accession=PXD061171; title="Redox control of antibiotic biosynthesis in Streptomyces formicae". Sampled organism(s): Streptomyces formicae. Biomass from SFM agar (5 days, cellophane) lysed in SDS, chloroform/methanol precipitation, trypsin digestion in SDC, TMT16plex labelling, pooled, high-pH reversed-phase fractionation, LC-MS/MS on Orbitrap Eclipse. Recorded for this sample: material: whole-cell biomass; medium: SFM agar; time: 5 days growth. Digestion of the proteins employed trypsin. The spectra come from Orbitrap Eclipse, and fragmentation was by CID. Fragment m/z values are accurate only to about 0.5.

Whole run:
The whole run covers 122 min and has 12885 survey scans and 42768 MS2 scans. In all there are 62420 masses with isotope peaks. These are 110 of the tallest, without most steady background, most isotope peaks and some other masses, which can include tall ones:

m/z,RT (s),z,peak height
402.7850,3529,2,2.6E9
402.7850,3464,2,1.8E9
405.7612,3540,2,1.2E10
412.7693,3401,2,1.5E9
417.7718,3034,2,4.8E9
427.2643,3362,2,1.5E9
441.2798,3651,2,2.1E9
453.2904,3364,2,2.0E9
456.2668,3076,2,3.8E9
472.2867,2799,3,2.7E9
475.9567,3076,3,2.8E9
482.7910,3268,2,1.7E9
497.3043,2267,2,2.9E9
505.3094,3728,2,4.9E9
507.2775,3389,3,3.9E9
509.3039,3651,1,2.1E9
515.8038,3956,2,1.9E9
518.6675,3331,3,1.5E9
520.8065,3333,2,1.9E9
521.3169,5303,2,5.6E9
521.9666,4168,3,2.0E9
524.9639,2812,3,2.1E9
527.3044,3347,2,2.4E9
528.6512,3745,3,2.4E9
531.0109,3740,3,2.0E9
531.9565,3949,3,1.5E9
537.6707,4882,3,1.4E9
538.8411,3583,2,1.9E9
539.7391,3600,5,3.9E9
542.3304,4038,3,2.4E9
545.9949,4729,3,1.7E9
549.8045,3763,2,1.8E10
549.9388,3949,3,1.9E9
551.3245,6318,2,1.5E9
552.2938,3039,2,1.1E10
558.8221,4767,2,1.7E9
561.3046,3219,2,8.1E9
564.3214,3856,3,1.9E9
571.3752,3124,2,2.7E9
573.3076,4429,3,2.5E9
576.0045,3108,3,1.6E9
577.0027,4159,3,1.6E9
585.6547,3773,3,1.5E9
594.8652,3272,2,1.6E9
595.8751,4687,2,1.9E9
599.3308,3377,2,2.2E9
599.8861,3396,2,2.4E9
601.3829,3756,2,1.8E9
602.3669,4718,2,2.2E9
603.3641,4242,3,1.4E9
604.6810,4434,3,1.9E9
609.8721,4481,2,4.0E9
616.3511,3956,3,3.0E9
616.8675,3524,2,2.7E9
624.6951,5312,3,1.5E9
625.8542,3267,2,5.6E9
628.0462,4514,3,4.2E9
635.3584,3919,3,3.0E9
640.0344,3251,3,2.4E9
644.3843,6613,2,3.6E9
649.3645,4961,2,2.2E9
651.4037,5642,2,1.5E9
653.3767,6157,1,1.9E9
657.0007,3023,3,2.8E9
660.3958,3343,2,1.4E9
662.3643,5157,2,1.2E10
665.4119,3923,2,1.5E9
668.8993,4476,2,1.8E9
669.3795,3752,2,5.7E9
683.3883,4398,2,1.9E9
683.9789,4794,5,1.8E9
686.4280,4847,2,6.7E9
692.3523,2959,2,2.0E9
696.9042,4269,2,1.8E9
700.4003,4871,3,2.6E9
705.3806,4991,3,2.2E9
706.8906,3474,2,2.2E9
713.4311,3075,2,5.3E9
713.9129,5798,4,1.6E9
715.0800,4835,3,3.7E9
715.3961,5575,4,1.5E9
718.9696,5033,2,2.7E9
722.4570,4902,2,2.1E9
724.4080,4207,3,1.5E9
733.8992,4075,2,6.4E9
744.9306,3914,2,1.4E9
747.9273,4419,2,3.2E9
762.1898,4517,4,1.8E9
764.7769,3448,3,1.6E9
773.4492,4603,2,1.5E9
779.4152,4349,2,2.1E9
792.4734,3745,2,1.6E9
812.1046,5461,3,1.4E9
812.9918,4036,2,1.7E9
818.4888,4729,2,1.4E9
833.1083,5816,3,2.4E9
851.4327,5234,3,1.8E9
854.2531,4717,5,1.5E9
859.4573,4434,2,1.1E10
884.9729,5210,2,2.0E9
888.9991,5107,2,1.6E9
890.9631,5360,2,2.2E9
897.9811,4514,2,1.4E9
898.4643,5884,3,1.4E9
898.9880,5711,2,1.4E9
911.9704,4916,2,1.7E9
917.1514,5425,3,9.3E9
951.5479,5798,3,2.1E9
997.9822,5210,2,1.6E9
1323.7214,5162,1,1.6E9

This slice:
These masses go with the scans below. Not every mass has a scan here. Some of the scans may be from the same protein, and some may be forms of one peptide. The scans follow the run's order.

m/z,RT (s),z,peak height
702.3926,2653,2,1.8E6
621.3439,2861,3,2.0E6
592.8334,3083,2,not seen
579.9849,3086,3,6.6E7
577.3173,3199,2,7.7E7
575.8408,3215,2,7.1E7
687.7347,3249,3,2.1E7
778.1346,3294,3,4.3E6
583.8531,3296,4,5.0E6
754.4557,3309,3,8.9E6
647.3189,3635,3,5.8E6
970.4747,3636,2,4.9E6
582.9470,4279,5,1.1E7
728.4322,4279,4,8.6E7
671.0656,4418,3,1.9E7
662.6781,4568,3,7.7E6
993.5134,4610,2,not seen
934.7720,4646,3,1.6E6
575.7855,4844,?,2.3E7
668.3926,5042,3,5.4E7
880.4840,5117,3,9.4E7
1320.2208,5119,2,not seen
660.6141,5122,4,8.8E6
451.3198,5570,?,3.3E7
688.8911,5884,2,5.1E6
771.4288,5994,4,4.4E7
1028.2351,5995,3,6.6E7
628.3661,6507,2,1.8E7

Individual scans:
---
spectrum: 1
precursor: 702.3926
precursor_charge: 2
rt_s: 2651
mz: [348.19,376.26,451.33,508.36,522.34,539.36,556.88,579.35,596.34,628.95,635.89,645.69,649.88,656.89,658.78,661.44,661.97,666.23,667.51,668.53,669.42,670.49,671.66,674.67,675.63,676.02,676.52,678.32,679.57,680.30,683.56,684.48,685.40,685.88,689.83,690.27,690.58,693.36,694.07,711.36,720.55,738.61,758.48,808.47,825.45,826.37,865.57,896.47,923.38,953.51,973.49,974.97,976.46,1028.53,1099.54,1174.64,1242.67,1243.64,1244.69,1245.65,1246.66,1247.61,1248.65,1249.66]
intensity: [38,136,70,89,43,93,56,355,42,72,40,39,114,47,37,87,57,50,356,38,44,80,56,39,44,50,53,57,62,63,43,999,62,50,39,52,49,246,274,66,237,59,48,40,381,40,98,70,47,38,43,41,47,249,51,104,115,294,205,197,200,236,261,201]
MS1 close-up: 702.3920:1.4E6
Putative peptide: (tmtpro)-AYGNDAGK(tmtpro)
Match probability: 99%
Source protein: Putative secreted protease (KY5_3060c, A0A291Q939)
Peak annotations: 451.33 [y1], 508.36 [y2], 579.35 [y3], 865.57 [y6], 1028.53 [y7], 376.26 [b1], 539.36 [b2], 596.34 [b3], 825.45 [b5], 896.47 [b6], 953.51 [b7], 826.37 [b5+i]

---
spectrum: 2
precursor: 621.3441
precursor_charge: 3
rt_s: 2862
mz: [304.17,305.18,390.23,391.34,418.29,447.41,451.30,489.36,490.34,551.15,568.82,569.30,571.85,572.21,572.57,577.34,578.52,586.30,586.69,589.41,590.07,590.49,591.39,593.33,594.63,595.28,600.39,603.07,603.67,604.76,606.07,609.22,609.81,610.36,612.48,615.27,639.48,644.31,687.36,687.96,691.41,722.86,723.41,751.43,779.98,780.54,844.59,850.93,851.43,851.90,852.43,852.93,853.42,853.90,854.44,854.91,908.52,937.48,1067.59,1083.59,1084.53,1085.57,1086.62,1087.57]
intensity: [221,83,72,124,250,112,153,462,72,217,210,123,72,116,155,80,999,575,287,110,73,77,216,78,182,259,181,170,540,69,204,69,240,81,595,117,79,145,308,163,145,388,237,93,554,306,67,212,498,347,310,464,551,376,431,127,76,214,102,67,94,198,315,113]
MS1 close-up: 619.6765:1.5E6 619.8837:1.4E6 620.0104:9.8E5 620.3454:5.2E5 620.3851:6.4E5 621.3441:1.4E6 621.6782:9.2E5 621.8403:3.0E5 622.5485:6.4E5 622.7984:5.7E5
Putative peptide: (tmtpro)-IAPPPQPGRPGADRE
Match probability: 99%
Source protein: Vancomycin response regulator VanR (KY5_0097, A0A291Q0T9)
Peak annotations: 304.17 [y2], 644.31 [y6], 687.36 [y13(2+)], 722.86 [y14(2+)], 418.29 [b1], 489.36 [b2], 586.30 [b3], 780.54 [b5], 908.52 [b6], 609.81 [b9(2+)], 779.98 [b13(2+)], 937.48 [y9-NH3], 390.23 [a1]

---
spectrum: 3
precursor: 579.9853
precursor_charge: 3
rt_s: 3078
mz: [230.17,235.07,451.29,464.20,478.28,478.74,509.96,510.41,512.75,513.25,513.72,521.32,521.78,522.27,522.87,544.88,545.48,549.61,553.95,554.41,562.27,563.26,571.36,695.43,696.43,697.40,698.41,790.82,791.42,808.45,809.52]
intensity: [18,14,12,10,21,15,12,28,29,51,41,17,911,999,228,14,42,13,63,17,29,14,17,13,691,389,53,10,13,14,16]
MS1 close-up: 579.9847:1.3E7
Putative peptide: (tmtpro)-YLDPHNDQK(tmtpro)
Match probability: 75%
Source protein: Leucine--tRNA ligase (leuS, A0A291Q861), if the peptide is right
Peak annotations: 522.27 [y6(2+)], 696.43 [b3], 562.27 [y2-NH3], 512.75 [y6-H2O(2+)], 563.26 [y2-NH3+i], 697.40 [b3+i]

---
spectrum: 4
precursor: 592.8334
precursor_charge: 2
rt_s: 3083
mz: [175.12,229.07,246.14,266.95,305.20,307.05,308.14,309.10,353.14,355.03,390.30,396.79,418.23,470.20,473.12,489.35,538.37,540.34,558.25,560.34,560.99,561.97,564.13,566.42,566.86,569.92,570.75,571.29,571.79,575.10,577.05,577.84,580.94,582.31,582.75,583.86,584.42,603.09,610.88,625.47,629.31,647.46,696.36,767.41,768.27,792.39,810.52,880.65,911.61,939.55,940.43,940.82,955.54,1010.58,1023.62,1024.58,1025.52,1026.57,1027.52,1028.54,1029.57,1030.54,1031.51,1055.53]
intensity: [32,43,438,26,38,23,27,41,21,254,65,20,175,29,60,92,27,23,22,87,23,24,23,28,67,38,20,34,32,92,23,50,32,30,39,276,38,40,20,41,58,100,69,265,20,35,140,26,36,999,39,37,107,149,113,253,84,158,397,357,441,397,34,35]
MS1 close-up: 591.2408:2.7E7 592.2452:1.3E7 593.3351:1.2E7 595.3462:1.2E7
Putative peptide: (tmtpro)-LAASYEAR
Match probability: 99%
Source protein: Regulator of the mannose operon, ManO (KY5_3191c, A0A291Q942)
Peak annotations: 175.12 [y1], 246.14 [y2], 538.37 [y4], 625.47 [y5], 696.36 [y6], 767.41 [y7], 418.23 [b1], 489.35 [b2], 560.34 [b3], 647.46 [b4], 810.52 [b5], 939.55 [b6], 1010.58 [b7], 229.07 [y2-NH3], 792.39 [b5-H2O], 390.30 [a1], 583.86 [precursor-H2O(2+)], 768.27 [y7+i], 940.43 [b6+i]

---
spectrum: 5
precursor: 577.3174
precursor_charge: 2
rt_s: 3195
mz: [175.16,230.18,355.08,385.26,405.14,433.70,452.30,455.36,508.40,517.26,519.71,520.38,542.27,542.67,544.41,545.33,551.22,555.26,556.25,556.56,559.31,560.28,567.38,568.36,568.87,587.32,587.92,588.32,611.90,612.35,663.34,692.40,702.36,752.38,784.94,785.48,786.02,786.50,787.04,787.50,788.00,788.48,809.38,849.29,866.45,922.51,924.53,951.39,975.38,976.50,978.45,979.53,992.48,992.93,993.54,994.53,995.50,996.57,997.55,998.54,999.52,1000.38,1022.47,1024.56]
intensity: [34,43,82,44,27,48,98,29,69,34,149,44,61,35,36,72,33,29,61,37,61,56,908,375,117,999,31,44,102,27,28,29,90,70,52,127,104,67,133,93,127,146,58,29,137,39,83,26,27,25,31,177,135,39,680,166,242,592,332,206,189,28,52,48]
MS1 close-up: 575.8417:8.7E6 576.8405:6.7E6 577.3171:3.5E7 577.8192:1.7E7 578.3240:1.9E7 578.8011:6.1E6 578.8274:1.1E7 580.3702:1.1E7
Putative peptide: (tmtpro)-FDGQGGLR
Match probability: 99%
Source protein: ATP-grasp domain-containing protein (KY5_4565, A0A291QDP5)
Peak annotations: 175.16 [y1], 587.32 [y6], 702.36 [y7], 452.30 [b1], 567.38 [b2], 752.38 [b4], 809.38 [b5], 866.45 [b6], 979.53 [b7], 385.26 [y4-NH3]

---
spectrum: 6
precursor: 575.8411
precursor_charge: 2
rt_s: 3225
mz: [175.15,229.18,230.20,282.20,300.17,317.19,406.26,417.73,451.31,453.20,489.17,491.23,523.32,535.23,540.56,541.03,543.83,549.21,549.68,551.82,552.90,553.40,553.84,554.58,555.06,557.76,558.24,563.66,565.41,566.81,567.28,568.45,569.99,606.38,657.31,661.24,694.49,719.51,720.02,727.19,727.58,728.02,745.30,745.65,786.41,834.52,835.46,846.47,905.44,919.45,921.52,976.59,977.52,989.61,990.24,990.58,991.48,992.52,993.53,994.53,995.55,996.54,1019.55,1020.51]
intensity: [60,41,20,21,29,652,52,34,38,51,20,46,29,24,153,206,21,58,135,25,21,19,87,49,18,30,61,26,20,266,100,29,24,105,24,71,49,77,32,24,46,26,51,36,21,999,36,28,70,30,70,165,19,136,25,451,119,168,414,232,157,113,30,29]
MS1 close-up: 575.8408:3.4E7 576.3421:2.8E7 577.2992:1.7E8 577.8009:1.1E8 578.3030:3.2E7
Putative peptide: (tmtpro)-TTVLDAAR
Match probability: 95%
Source protein: ATP-grasp domain-containing protein (KY5_4565, A0A291QDP5)
Peak annotations: 175.15 [y1], 317.19 [y3], 406.26 [b1], 606.38 [b3], 719.51 [b4], 834.52 [b5], 976.59 [b7], 229.18 [y2-NH3], 300.17 [y3-NH3], 566.81 [precursor-H2O(2+)], 835.46 [b5+i], 977.52 [b7+i]

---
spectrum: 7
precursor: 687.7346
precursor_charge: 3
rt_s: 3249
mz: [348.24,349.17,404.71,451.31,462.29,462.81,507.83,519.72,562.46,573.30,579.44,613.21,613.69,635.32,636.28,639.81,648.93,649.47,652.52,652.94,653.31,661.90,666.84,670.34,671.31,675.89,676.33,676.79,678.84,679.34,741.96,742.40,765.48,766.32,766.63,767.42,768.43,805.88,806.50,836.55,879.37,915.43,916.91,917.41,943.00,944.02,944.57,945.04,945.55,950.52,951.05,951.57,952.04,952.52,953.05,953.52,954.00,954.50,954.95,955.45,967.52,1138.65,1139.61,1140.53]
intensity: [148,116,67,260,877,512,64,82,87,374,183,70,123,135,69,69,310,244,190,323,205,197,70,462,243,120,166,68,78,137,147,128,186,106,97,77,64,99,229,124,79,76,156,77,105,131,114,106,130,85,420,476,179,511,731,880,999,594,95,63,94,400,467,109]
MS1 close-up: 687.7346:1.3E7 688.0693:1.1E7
Putative peptide: (tmtpro)-AK(tmtpro)DNSTAWQK(tmtpro)
Match probability: 99%
Source protein: Putative secreted protease (KY5_3060c, A0A291Q939)
Peak annotations: 451.31 [y1], 579.44 [y2], 765.48 [y3], 836.55 [y4], 1138.65 [y7], 404.71 [b2(2+)], 462.29 [b3(2+)], 613.69 [b6(2+)], 648.93 [b7(2+)], 741.96 [b8(2+)], 805.88 [b9(2+)], 639.81 [b7-H2O(2+)], 348.24 [a1], 766.32 [y3+i]

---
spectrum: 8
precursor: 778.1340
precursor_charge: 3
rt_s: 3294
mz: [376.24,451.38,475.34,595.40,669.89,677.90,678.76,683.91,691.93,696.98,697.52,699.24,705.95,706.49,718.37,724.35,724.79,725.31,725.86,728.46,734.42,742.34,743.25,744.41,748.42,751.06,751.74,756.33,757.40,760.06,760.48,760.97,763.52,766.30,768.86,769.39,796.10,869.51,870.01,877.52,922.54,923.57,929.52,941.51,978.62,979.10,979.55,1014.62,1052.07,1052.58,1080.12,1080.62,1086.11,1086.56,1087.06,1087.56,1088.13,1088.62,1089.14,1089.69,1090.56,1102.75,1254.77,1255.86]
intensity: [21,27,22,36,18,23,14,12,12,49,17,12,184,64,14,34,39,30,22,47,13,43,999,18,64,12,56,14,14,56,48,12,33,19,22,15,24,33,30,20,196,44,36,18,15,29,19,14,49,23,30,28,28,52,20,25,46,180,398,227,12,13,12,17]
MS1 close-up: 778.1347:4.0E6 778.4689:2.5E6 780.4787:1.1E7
Putative peptide: (tmtpro)-AVTTTVTK(tmtpro)PTEGSK(tmtpro)
Match probability: 99%
Source protein: Putative secreted protease (KY5_3060c, A0A291Q939)
Peak annotations: 451.38 [y1], 595.40 [y3], 724.35 [y4], 922.54 [y6], 677.90 [y7(2+)], 728.46 [y8(2+)], 929.52 [y12(2+)], 979.10 [y13(2+)], 376.24 [b1], 475.34 [b2], 705.95 [b8(2+)], 869.51 [b11(2+)], 760.48 [b5-H2O], 923.57 [y6+i]

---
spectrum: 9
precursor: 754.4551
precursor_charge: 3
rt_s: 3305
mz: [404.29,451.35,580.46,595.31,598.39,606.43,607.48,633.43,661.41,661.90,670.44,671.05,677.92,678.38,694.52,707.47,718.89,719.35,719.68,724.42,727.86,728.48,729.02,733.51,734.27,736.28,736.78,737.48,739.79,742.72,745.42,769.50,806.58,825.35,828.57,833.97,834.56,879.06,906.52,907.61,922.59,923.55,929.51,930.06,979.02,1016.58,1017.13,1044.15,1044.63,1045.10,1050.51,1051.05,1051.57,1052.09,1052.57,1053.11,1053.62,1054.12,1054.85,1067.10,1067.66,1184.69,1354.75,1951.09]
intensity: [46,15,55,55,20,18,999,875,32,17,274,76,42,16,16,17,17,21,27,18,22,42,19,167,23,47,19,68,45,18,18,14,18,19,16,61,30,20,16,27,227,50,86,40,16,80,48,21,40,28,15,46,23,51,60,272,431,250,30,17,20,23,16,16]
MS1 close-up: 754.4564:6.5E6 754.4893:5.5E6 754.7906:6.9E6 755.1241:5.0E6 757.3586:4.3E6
Relative to scan 8, the neutral mass is about 71.04 Da lighter. Recurring here: that scan's y3, y6, y7(2+), y8(2+) and y12(2+). Shifted by that mass, divided by the ion's charge: scan 8's b2 to 404.29 (b1 here), b8(2+) to 670.44 (b7(2+) here), b11(2+) to 833.97 (b10(2+) here).
Putative peptide: (tmtpro)-VTTTVTK(tmtpro)PTEGSK(tmtpro)
Match probability: 99%
Source protein: Putative secreted protease (KY5_3060c, A0A291Q939)
Peak annotations: 595.31 [y3], 922.59 [y6], 1354.75 [y7], 677.92 [y7(2+)], 728.48 [y8(2+)], 879.06 [y11(2+)], 929.51 [y12(2+)], 404.29 [b1], 606.43 [b3], 907.61 [b6], 670.44 [b7(2+)], 833.97 [b10(2+)], 661.41 [b7-H2O(2+)], 923.55 [y6+i]

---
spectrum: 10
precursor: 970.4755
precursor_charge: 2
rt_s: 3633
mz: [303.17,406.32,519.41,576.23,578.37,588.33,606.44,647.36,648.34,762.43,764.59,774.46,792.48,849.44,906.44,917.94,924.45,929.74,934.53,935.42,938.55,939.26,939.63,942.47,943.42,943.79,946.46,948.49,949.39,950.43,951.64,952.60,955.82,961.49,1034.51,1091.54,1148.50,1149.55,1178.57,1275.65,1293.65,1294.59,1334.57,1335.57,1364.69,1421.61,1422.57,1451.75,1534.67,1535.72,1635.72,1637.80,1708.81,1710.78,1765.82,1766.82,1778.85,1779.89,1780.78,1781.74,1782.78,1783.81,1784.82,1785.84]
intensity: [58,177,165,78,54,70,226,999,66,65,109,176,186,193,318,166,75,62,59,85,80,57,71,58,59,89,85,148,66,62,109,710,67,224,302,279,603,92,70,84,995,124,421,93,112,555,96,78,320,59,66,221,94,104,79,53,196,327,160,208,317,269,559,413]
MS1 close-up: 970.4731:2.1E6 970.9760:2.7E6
Putative peptide: (tmtpro)-TLSWGGGAGSDASGEAGR
Match probability: 99%
Source protein: HTH cro/C1-type domain-containing protein (KY5_5553c, A0A291QFU2)
Peak annotations: 303.17 [y3], 576.23 [y6], 647.36 [y7], 762.43 [y8], 906.44 [y10], 1034.51 [y12], 1148.50 [y14], 1334.57 [y15], 1421.61 [y16], 1534.67 [y17], 406.32 [b1], 519.41 [b2], 606.44 [b3], 792.48 [b4], 1178.57 [b10], 1293.65 [b11], 1364.69 [b12], 1451.75 [b13], 1637.80 [b15], 1708.81 [b16], 1765.82 [b17], 588.33 [b3-H2O], 774.46 [b4-H2O], 1275.65 [b11-H2O], 578.37 [a3], 764.59 [a4], 935.42 [a7], 849.44 [y9 or b5], 1091.54 [y13 or b9], 961.49 [precursor-H2O(2+)], 648.34 [y7+i], 1149.55 [y14+i], 1294.59 [b11+i], 1335.57 [y15+i], 1422.57 [y16+i], 1535.72 [y17+i], 1766.82 [b17+i]

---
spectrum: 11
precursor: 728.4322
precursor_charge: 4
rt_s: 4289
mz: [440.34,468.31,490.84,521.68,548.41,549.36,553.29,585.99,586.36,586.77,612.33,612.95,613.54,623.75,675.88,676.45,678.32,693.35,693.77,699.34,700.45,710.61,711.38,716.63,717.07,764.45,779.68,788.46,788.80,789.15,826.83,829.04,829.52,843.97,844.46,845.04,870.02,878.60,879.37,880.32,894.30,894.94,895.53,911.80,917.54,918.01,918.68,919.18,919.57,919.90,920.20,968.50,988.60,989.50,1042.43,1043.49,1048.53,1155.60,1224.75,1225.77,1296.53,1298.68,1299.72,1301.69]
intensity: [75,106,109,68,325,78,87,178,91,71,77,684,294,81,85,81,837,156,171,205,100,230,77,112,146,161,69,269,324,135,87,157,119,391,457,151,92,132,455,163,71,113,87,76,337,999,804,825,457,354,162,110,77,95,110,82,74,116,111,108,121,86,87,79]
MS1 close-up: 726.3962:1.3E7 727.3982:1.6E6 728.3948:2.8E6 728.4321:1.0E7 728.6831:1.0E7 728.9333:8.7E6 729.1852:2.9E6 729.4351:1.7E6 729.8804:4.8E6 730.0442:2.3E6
Putative peptide: (tmtpro)-ESGADDYIVK(tmtpro)PFK(tmtpro)PK(tmtpro)
Match probability: 99%
Source protein: DNA-binding response regulator MtrA (KY5_3177c, A0A291Q9N9)
Peak annotations: 548.41 [y2], 490.84 [y3(2+)], 1224.75 [y5], 612.95 [y5(2+)], 829.04 [y6(2+)], 878.60 [y7(2+)], 586.36 [y7(3+)], 678.32 [y9(3+)], 716.63 [y10(3+)], 826.83 [y14(3+)], 764.45 [b5], 879.37 [b6], 440.34 [b6(2+)], 1042.43 [b7], 521.68 [b7(2+)], 1155.60 [b8], 844.46 [b10(2+)], 788.80 [b13(3+)], 549.36 [y2+i], 880.32 [b6+i], 1043.49 [b7+i], 1225.77 [y5+i]

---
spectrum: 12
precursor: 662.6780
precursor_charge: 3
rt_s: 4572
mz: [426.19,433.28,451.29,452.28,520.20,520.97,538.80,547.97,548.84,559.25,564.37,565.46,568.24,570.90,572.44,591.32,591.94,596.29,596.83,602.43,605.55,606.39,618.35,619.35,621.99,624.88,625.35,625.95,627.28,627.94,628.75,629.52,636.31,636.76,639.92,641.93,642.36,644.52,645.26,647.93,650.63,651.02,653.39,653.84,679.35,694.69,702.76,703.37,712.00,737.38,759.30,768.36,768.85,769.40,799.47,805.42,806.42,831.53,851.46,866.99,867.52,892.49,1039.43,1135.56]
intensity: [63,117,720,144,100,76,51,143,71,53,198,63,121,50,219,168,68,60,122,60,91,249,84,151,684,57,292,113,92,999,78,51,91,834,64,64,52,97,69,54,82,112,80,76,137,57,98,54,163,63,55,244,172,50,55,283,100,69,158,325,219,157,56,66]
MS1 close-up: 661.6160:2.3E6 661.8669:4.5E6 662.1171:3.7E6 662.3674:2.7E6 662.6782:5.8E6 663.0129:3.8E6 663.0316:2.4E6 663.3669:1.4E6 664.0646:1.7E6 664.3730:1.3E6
Putative peptide: (tmtpro)-QWWSDQGDDLK(tmtpro)
Match probability: 99%
Source protein: Putative secreted protease (KY5_3060c, A0A291Q939)
Peak annotations: 451.29 [y1], 564.37 [y2], 679.35 [y3], 851.46 [y5], 426.19 [y5(2+)], 547.97 [y7(2+)], 433.28 [b1], 619.35 [b2], 805.42 [b3], 892.49 [b4], 1135.56 [b6], 568.24 [b6(2+)], 596.83 [b7(2+)], 712.00 [b9(2+)], 538.80 [y7-H2O(2+)], 559.25 [b6-H2O(2+)], 645.26 [b8-H2O(2+)], 702.76 [b9-H2O(2+)], 759.30 [b10-H2O(2+)], 591.32 [a2 or y8(2+)], 768.36 [b10(2+) or y10-H2O(2+)], 452.28 [y1+i], 565.46 [y2+i], 806.42 [b3+i]

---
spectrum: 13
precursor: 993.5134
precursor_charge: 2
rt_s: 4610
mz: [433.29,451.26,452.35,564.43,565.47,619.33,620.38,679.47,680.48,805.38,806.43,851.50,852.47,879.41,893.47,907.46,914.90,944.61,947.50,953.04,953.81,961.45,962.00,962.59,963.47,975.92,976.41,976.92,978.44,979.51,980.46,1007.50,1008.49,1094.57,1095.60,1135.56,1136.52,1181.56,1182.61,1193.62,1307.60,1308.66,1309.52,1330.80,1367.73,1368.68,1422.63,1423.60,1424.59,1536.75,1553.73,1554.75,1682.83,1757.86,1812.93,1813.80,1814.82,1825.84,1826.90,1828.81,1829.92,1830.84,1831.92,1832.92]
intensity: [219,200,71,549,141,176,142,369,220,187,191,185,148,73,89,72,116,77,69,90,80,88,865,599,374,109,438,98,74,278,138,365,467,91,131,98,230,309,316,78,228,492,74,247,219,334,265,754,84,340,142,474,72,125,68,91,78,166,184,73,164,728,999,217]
The same neutral mass as scan 12, in a different charge state. Recurring here: that scan's b1, b2, b3, b6, y1, y2, y3 and y5.
Putative peptide: (tmtpro)-QWWSDQGDDLK(tmtpro)
Match probability: 99%
Source protein: Putative secreted protease (KY5_3060c, A0A291Q939)
Peak annotations: 451.26 [y1], 564.43 [y2], 679.47 [y3], 851.50 [y5], 979.51 [y6], 1094.57 [y7], 1181.56 [y8], 1367.73 [y9], 1553.73 [y10], 433.29 [b1], 619.33 [b2], 805.38 [b3], 1007.50 [b5], 1135.56 [b6], 1307.60 [b8], 1422.63 [b9], 961.45 [y6-H2O], 1536.75 [y10-NH3], 452.35 [y1+i], 565.47 [y2+i], 980.46 [y6+i]

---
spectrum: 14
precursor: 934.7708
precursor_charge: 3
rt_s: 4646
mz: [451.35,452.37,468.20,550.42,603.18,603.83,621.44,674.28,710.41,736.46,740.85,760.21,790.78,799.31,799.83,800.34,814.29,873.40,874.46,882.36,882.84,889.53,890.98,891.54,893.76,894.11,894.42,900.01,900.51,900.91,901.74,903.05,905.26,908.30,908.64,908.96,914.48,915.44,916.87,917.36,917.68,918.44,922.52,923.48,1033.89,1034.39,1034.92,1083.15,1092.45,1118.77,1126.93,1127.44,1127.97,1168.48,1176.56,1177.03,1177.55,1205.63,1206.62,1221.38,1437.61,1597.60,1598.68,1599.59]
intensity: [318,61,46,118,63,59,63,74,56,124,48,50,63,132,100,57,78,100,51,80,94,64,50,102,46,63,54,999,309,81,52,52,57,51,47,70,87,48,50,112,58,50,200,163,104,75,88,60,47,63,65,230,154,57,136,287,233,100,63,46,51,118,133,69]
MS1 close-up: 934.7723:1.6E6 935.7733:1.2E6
Putative peptide: (tmtpro)-YGSNYC(cam)GDTN(deam)C(cam)PSVWDAVK(tmtpro)
Match probability: 75%
Other contenders: (tmtpro)-YGSN(deam)YC(cam)GDTNC(cam)PSVWDAVK(tmtpro) (15%)
Same sequence; the site is what is uncertain.
Source protein: Putative secreted protease (KY5_3060c, A0A291Q939)
Peak annotations, taking the likeliest candidate: 451.35 [y1], 550.42 [y2], 621.44 [y3], 736.46 [y4], 922.52 [y5], 1205.63 [y8], 740.85 [y10(2+)], 468.20 [b1], 889.53 [b5], 1221.38 [b8], 1437.61 [b10], 1597.60 [b11], 799.31 [b11(2+)], 891.54 [b13(2+)], 1033.89 [b15(2+)], 1127.44 [b17(2+)], 1176.56 [b18(2+)], 710.41 [b10-H2O(2+)], 882.36 [b13-H2O(2+)], 452.37 [y1+i], 1206.62 [y8+i], 1598.68 [b11+i]

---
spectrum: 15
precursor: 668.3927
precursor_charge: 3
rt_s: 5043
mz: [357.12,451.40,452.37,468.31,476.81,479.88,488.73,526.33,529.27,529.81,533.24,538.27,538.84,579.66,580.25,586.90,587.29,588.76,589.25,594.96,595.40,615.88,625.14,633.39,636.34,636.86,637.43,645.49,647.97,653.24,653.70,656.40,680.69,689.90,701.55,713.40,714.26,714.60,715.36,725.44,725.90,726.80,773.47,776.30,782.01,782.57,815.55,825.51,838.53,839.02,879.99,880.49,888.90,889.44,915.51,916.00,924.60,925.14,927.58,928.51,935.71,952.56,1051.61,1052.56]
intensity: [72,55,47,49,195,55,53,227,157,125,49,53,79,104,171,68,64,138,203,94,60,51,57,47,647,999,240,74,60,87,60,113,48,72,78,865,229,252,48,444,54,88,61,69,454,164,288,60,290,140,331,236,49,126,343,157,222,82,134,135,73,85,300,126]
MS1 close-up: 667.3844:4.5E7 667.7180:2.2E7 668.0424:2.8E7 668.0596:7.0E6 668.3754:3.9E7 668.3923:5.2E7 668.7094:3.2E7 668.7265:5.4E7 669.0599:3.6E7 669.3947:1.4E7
Putative peptide: unknown

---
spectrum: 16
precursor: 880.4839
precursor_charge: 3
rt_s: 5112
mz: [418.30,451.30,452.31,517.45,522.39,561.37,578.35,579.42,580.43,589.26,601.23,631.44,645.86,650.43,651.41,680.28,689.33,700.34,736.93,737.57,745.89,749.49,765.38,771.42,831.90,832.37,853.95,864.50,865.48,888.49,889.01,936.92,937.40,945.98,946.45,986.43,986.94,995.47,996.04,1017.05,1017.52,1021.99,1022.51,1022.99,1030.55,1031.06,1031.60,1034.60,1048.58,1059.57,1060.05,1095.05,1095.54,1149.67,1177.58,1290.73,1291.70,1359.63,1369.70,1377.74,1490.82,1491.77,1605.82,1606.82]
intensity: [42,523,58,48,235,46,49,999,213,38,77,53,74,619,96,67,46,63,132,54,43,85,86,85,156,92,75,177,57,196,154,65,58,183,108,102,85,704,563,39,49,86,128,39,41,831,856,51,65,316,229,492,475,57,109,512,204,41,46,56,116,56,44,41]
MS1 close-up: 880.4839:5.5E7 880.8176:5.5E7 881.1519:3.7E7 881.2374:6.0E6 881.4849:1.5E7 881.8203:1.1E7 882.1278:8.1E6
Putative peptide: (tmtpro)-LVNSSNEEISLDGLDVAGAK(tmtpro)
Match probability: 99%
Source protein: Leucine--tRNA ligase (leuS, A0A291Q861)
Peak annotations: 451.30 [y1], 522.39 [y2], 579.42 [y3], 650.43 [y4], 749.49 [y5], 864.50 [y6], 1034.60 [y8], 1149.67 [y9], 418.30 [b1], 517.45 [b2], 631.44 [b3], 1048.58 [b7], 1177.58 [b8], 1290.73 [b9], 1377.74 [b10], 689.33 [b10(2+)], 1490.82 [b11], 745.89 [b11(2+)], 1605.82 [b12], 831.90 [b13(2+)], 888.49 [b14(2+)], 945.98 [b15(2+)], 995.47 [b16(2+)], 1031.06 [b17(2+)], 1059.57 [b18(2+)], 1095.05 [b19(2+)], 561.37 [y3-H2O], 1017.52 [y8-NH3], 1030.55 [b7-H2O], 1359.63 [b10-H2O], 680.28 [b10-H2O(2+)], 736.93 [b11-H2O(2+)], 936.92 [b15-H2O(2+)], 986.43 [b16-H2O(2+)], 1021.99 [b17-H2O(2+)], 452.31 [y1+i], 580.43 [y3+i], 651.41 [y4+i], 865.48 [y6+i], 1291.70 [b9+i], 1491.77 [b11+i], 1606.82 [b12+i]

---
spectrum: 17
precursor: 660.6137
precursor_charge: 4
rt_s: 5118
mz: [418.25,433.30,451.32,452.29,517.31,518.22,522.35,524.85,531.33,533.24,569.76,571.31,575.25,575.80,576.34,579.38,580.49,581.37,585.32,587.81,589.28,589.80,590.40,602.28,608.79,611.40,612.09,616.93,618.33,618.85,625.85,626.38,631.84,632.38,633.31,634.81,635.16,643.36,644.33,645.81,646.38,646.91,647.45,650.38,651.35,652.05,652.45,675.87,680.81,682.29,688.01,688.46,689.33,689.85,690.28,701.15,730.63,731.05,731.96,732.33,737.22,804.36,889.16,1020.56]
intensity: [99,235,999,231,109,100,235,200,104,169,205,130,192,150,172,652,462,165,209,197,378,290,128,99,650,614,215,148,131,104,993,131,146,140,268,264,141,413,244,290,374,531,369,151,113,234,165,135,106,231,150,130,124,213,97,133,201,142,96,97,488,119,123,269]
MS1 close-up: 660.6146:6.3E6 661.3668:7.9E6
Same neutral mass as scan 16, in a different charge state and at about the same time. The peaks in common include that scan's b1, b2, y1, y2, y3 and y4.
Putative peptide: (tmtpro)-LVNSSNEEISLDGLDVAGAK(tmtpro)
Match probability: 99%
Source protein: Leucine--tRNA ligase (leuS, A0A291Q861)
Peak annotations: 451.32 [y1], 522.35 [y2], 579.38 [y3], 650.38 [y4], 631.84 [y10(2+)], 418.25 [b1], 517.31 [b2], 737.22 [b11-H2O(2+)], 452.29 [y1+i]

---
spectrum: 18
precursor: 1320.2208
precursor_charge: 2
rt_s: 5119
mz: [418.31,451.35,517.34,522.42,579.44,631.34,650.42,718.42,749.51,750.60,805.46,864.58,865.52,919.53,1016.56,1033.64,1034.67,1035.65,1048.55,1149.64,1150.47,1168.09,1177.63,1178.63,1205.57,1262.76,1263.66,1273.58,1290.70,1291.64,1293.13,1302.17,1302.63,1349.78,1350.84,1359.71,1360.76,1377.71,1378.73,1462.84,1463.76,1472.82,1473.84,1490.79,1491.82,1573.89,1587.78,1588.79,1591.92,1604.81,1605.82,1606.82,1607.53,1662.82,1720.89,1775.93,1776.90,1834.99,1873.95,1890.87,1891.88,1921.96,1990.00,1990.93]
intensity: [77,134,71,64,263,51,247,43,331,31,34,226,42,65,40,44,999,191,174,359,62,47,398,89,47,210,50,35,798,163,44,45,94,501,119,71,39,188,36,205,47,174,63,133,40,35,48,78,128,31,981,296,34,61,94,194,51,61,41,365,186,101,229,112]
The same neutral mass as scan 17, in a different charge state and at about the same time. Recurring here: that scan's b1, b2, y1, y2, y3 and y4.
Putative peptide: (tmtpro)-LVNSSNEEISLDGLDVAGAK(tmtpro)
Match probability: 99%
Source protein: Leucine--tRNA ligase (leuS, A0A291Q861)
Peak annotations: 451.35 [y1], 522.42 [y2], 579.44 [y3], 650.42 [y4], 749.51 [y5], 864.58 [y6], 1034.67 [y8], 1149.64 [y9], 1262.76 [y10], 1349.78 [y11], 1462.84 [y12], 1591.92 [y13], 1720.89 [y14], 1834.99 [y15], 1921.96 [y16], 418.31 [b1], 517.34 [b2], 631.34 [b3], 718.42 [b4], 805.46 [b5], 919.53 [b6], 1048.55 [b7], 1177.63 [b8], 1290.70 [b9], 1377.71 [b10], 1490.79 [b11], 1605.82 [b12], 1662.82 [b13], 1775.93 [b14], 1890.87 [b15], 1990.00 [b16], 1016.56 [y8-H2O], 1573.89 [y13-H2O], 1273.58 [b9-NH3], 1359.71 [b10-H2O], 1472.82 [b11-H2O], 1587.78 [b12-H2O], 1588.79 [b12-NH3], 1873.95 [b15-NH3], 750.60 [y5+i], 865.52 [y6+i], 1035.65 [y8+i], 1150.47 [y9+i], 1178.63 [b8+i], 1263.66 [y10+i], 1291.64 [b9+i], 1350.84 [y11+i], 1378.73 [b10+i], 1463.76 [y12+i], 1491.82 [b11+i], 1606.82 [b12+i], 1776.90 [b14+i], 1891.88 [b15+i], 1990.93 [b16+i]

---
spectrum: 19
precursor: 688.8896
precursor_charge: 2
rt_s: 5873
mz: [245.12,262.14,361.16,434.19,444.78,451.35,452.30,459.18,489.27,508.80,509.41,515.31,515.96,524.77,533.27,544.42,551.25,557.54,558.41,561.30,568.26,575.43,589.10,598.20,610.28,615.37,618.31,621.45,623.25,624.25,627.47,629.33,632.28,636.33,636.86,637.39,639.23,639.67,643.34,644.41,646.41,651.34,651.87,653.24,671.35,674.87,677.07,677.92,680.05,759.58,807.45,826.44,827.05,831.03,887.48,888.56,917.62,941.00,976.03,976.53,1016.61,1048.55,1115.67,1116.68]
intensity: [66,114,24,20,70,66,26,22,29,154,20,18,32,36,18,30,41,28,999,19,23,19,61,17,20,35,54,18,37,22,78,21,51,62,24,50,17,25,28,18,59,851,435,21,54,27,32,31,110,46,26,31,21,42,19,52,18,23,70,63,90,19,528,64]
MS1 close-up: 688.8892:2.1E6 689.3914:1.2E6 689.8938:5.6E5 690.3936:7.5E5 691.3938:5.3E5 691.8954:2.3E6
Putative peptide: (tmtpro)-EVLLEQVWG
Match probability: 99%
Source protein: DNA-binding response regulator MtrA (KY5_3177c, A0A291Q9N9)
Peak annotations: 262.14 [y2], 361.16 [y3], 489.27 [y4], 618.31 [y5], 434.19 [b1], 646.41 [b3], 759.58 [b4], 888.56 [b5], 1016.61 [b6], 1115.67 [b7], 826.44 [y7-H2O], 515.31 [b2-H2O], 680.05 [precursor-H2O(2+)], 1116.68 [b7+i]

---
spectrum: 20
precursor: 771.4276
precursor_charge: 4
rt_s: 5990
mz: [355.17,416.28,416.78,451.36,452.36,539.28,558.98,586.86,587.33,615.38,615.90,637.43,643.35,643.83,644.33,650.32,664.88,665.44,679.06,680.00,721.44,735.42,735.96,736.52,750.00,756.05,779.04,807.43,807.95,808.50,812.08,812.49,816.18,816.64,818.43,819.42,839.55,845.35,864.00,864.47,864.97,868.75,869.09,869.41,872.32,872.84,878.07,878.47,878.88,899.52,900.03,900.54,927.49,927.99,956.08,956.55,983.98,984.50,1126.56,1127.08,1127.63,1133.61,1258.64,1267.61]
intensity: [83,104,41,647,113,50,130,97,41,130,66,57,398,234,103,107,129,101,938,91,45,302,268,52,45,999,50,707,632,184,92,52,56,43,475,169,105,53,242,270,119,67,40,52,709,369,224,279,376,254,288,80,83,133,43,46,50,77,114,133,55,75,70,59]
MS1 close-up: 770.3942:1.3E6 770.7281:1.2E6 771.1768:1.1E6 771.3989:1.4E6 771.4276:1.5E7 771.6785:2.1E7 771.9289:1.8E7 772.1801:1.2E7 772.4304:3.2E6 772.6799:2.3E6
Putative peptide: (tmtpro)-SEEPAPEQLAIGDLVIDVAGHSVK(tmtpro)
Match probability: 99%
Source protein: DNA-binding response regulator MtrA (KY5_3177c, A0A291Q9N9)
Peak annotations: 451.36 [y1], 637.43 [y3], 416.28 [y5(2+)], 558.98 [y8(2+)], 615.38 [y9(2+)], 664.88 [y10(2+)], 721.44 [y11(2+)], 779.04 [y12(2+)], 807.43 [y13(2+)], 864.47 [y14(2+)], 899.52 [y15(2+)], 956.08 [y16(2+)], 756.05 [y19(3+)], 812.08 [y21(3+)], 650.32 [b3], 818.43 [b5], 586.86 [b8(2+)], 643.35 [b9(2+)], 679.06 [b10(2+)], 735.42 [b11(2+)], 878.07 [b14(2+)], 927.99 [b15(2+)], 983.98 [b16(2+)], 1127.08 [b19(2+)], 812.49 [b13-H2O(2+)], 869.09 [b14-H2O(2+)], 452.36 [y1+i], 819.42 [b5+i]

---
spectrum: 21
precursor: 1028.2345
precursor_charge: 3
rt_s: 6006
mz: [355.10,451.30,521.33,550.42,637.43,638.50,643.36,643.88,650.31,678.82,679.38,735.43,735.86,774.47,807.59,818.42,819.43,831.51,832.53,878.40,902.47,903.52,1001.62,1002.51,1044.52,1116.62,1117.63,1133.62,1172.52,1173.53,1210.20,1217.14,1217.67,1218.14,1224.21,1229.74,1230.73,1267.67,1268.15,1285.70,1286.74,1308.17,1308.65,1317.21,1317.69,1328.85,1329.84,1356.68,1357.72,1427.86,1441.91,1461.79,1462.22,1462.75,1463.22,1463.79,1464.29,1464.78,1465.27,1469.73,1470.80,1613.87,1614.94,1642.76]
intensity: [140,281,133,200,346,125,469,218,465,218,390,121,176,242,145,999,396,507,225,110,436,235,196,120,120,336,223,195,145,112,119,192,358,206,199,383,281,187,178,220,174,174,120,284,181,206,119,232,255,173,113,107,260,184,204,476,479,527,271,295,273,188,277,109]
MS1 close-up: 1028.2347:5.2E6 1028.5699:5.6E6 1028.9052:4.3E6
The same neutral mass as scan 20, at another charge and at about the same time. Shared peaks include scan 20's b3, b5, b9(2+), b11(2+), y1, y3 and y13(2+).
Putative peptide: (tmtpro)-SEEPAPEQLAIGDLVIDVAGHSVK(tmtpro)
Match probability: 99%
Source protein: DNA-binding response regulator MtrA (KY5_3177c, A0A291Q9N9)
Peak annotations: 451.30 [y1], 550.42 [y2], 637.43 [y3], 774.47 [y4], 831.51 [y5], 902.47 [y6], 1001.62 [y7], 1116.62 [y8], 1229.74 [y9], 1328.85 [y10], 1441.91 [y11], 1613.87 [y13], 807.59 [y13(2+)], 1133.62 [y19(2+)], 1217.67 [y21(2+)], 521.33 [b2], 650.31 [b3], 818.42 [b5], 1044.52 [b7], 1172.52 [b8], 1285.70 [b9], 643.36 [b9(2+)], 1356.68 [b10], 1469.73 [b11], 735.43 [b11(2+)], 1308.17 [b23-NH3(2+) or b23-H2O(2+)], 638.50 [y3+i], 819.43 [b5+i], 832.53 [y5+i], 903.52 [y6+i], 1002.51 [y7+i], 1117.63 [y8+i], 1173.53 [b8+i], 1230.73 [y9+i], 1286.74 [b9+i], 1329.84 [y10+i], 1470.80 [b11+i]

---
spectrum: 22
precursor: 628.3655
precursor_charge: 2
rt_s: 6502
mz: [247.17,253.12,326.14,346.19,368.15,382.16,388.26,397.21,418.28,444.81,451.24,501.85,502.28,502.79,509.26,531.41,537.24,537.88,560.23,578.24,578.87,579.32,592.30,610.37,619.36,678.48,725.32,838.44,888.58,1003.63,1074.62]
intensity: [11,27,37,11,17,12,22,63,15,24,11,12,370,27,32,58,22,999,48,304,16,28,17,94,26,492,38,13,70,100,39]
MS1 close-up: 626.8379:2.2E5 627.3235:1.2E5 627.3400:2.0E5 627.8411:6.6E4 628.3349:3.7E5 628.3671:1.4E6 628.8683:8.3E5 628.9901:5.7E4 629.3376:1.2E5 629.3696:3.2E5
Putative peptide: (tmtpro)-LLFPLDAY
Match probability: 99%
Source protein: Putative secreted protease (KY5_3060c, A0A291Q939)
Peak annotations: 253.12 [y2], 368.15 [y3], 578.24 [y5], 725.32 [y6], 418.28 [b1], 531.41 [b2], 678.48 [b3], 888.58 [b5], 1003.63 [b6], 1074.62 [b7], 560.23 [y5-H2O], 619.36 [precursor-H2O(2+)]

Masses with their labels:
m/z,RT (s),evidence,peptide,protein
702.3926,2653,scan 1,(tmtpro)-AYGNDAGK(tmtpro),Putative secreted protease (A0A291Q939)
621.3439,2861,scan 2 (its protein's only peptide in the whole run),(tmtpro)-IAPPPQPGRPGADRE,Vancomycin response regulator VanR (A0A291Q0T9) (rests on one peptide)
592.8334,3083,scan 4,(tmtpro)-LAASYEAR,"Regulator of the mannose operon, ManO (A0A291Q942)"
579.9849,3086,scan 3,(tmtpro)-YLDPHNDQK(tmtpro) (uncertain),"leuS, if the peptide is right"
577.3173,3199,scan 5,(tmtpro)-FDGQGGLR,ATP-grasp domain-containing protein (A0A291QDP5)
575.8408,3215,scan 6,(tmtpro)-TTVLDAAR,ATP-grasp domain-containing protein (A0A291QDP5)
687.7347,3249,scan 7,(tmtpro)-AK(tmtpro)DNSTAWQK(tmtpro),Putative secreted protease (A0A291Q939)
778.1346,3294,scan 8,(tmtpro)-AVTTTVTK(tmtpro)PTEGSK(tmtpro),Putative secreted protease (A0A291Q939)
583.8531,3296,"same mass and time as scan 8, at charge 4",(tmtpro)-AVTTTVTK(tmtpro)PTEGSK(tmtpro),Putative secreted protease (A0A291Q939)
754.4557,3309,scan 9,(tmtpro)-VTTTVTK(tmtpro)PTEGSK(tmtpro),Putative secreted protease (A0A291Q939)
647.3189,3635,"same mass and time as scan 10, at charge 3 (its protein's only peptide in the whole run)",(tmtpro)-TLSWGGGAGSDASGEAGR,HTH cro/C1-type domain-containing protein (A0A291QFU2) (rests on one peptide)
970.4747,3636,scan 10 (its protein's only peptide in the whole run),(tmtpro)-TLSWGGGAGSDASGEAGR,HTH cro/C1-type domain-containing protein (A0A291QFU2) (rests on one peptide)
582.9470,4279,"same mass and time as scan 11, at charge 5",(tmtpro)-ESGADDYIVK(tmtpro)PFK(tmtpro)PK(tmtpro),DNA-binding response regulator MtrA (A0A291Q9N9)
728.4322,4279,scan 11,(tmtpro)-ESGADDYIVK(tmtpro)PFK(tmtpro)PK(tmtpro),DNA-binding response regulator MtrA (A0A291Q9N9)
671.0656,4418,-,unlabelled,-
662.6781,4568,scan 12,(tmtpro)-QWWSDQGDDLK(tmtpro),Putative secreted protease (A0A291Q939)
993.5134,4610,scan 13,(tmtpro)-QWWSDQGDDLK(tmtpro),Putative secreted protease (A0A291Q939)
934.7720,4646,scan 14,(tmtpro)-YGSNYC(cam)GDTN(deam)C(cam)PSVWDAVK(tmtpro) (site uncertain),Putative secreted protease (A0A291Q939)
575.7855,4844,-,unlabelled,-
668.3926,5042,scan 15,unlabelled,-
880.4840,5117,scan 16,(tmtpro)-LVNSSNEEISLDGLDVAGAK(tmtpro),leuS
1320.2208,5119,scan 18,(tmtpro)-LVNSSNEEISLDGLDVAGAK(tmtpro),leuS
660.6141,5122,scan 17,(tmtpro)-LVNSSNEEISLDGLDVAGAK(tmtpro),leuS
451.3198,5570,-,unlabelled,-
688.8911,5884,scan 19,(tmtpro)-EVLLEQVWG,DNA-binding response regulator MtrA (A0A291Q9N9)
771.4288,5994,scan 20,(tmtpro)-SEEPAPEQLAIGDLVIDVAGHSVK(tmtpro),DNA-binding response regulator MtrA (A0A291Q9N9)
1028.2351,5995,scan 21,(tmtpro)-SEEPAPEQLAIGDLVIDVAGHSVK(tmtpro),DNA-binding response regulator MtrA (A0A291Q9N9)
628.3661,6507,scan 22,(tmtpro)-LLFPLDAY,Putative secreted protease (A0A291Q939)

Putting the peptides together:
- Scans 1, 7, 8, 9, 12, 13, 14 and 22: 7 peptides of Putative secreted protease (KY5_3060c, A0A291Q939). These scans cover residues 160-169, 226-244, 323-330, 462-486 and 562-569 of its 803 residues.
- Scans 5 and 6: 2 peptides of ATP-grasp domain-containing protein (KY5_4565, A0A291QDP5). These scans cover residues 44-51 and 262-269 of its 403 residues.
- Scans 11, 19, 20 and 21: 3 peptides of DNA-binding response regulator MtrA (KY5_3177c, A0A291Q9N9). These scans cover residues 93-107, 120-143 and 173-181 of its 225 residues.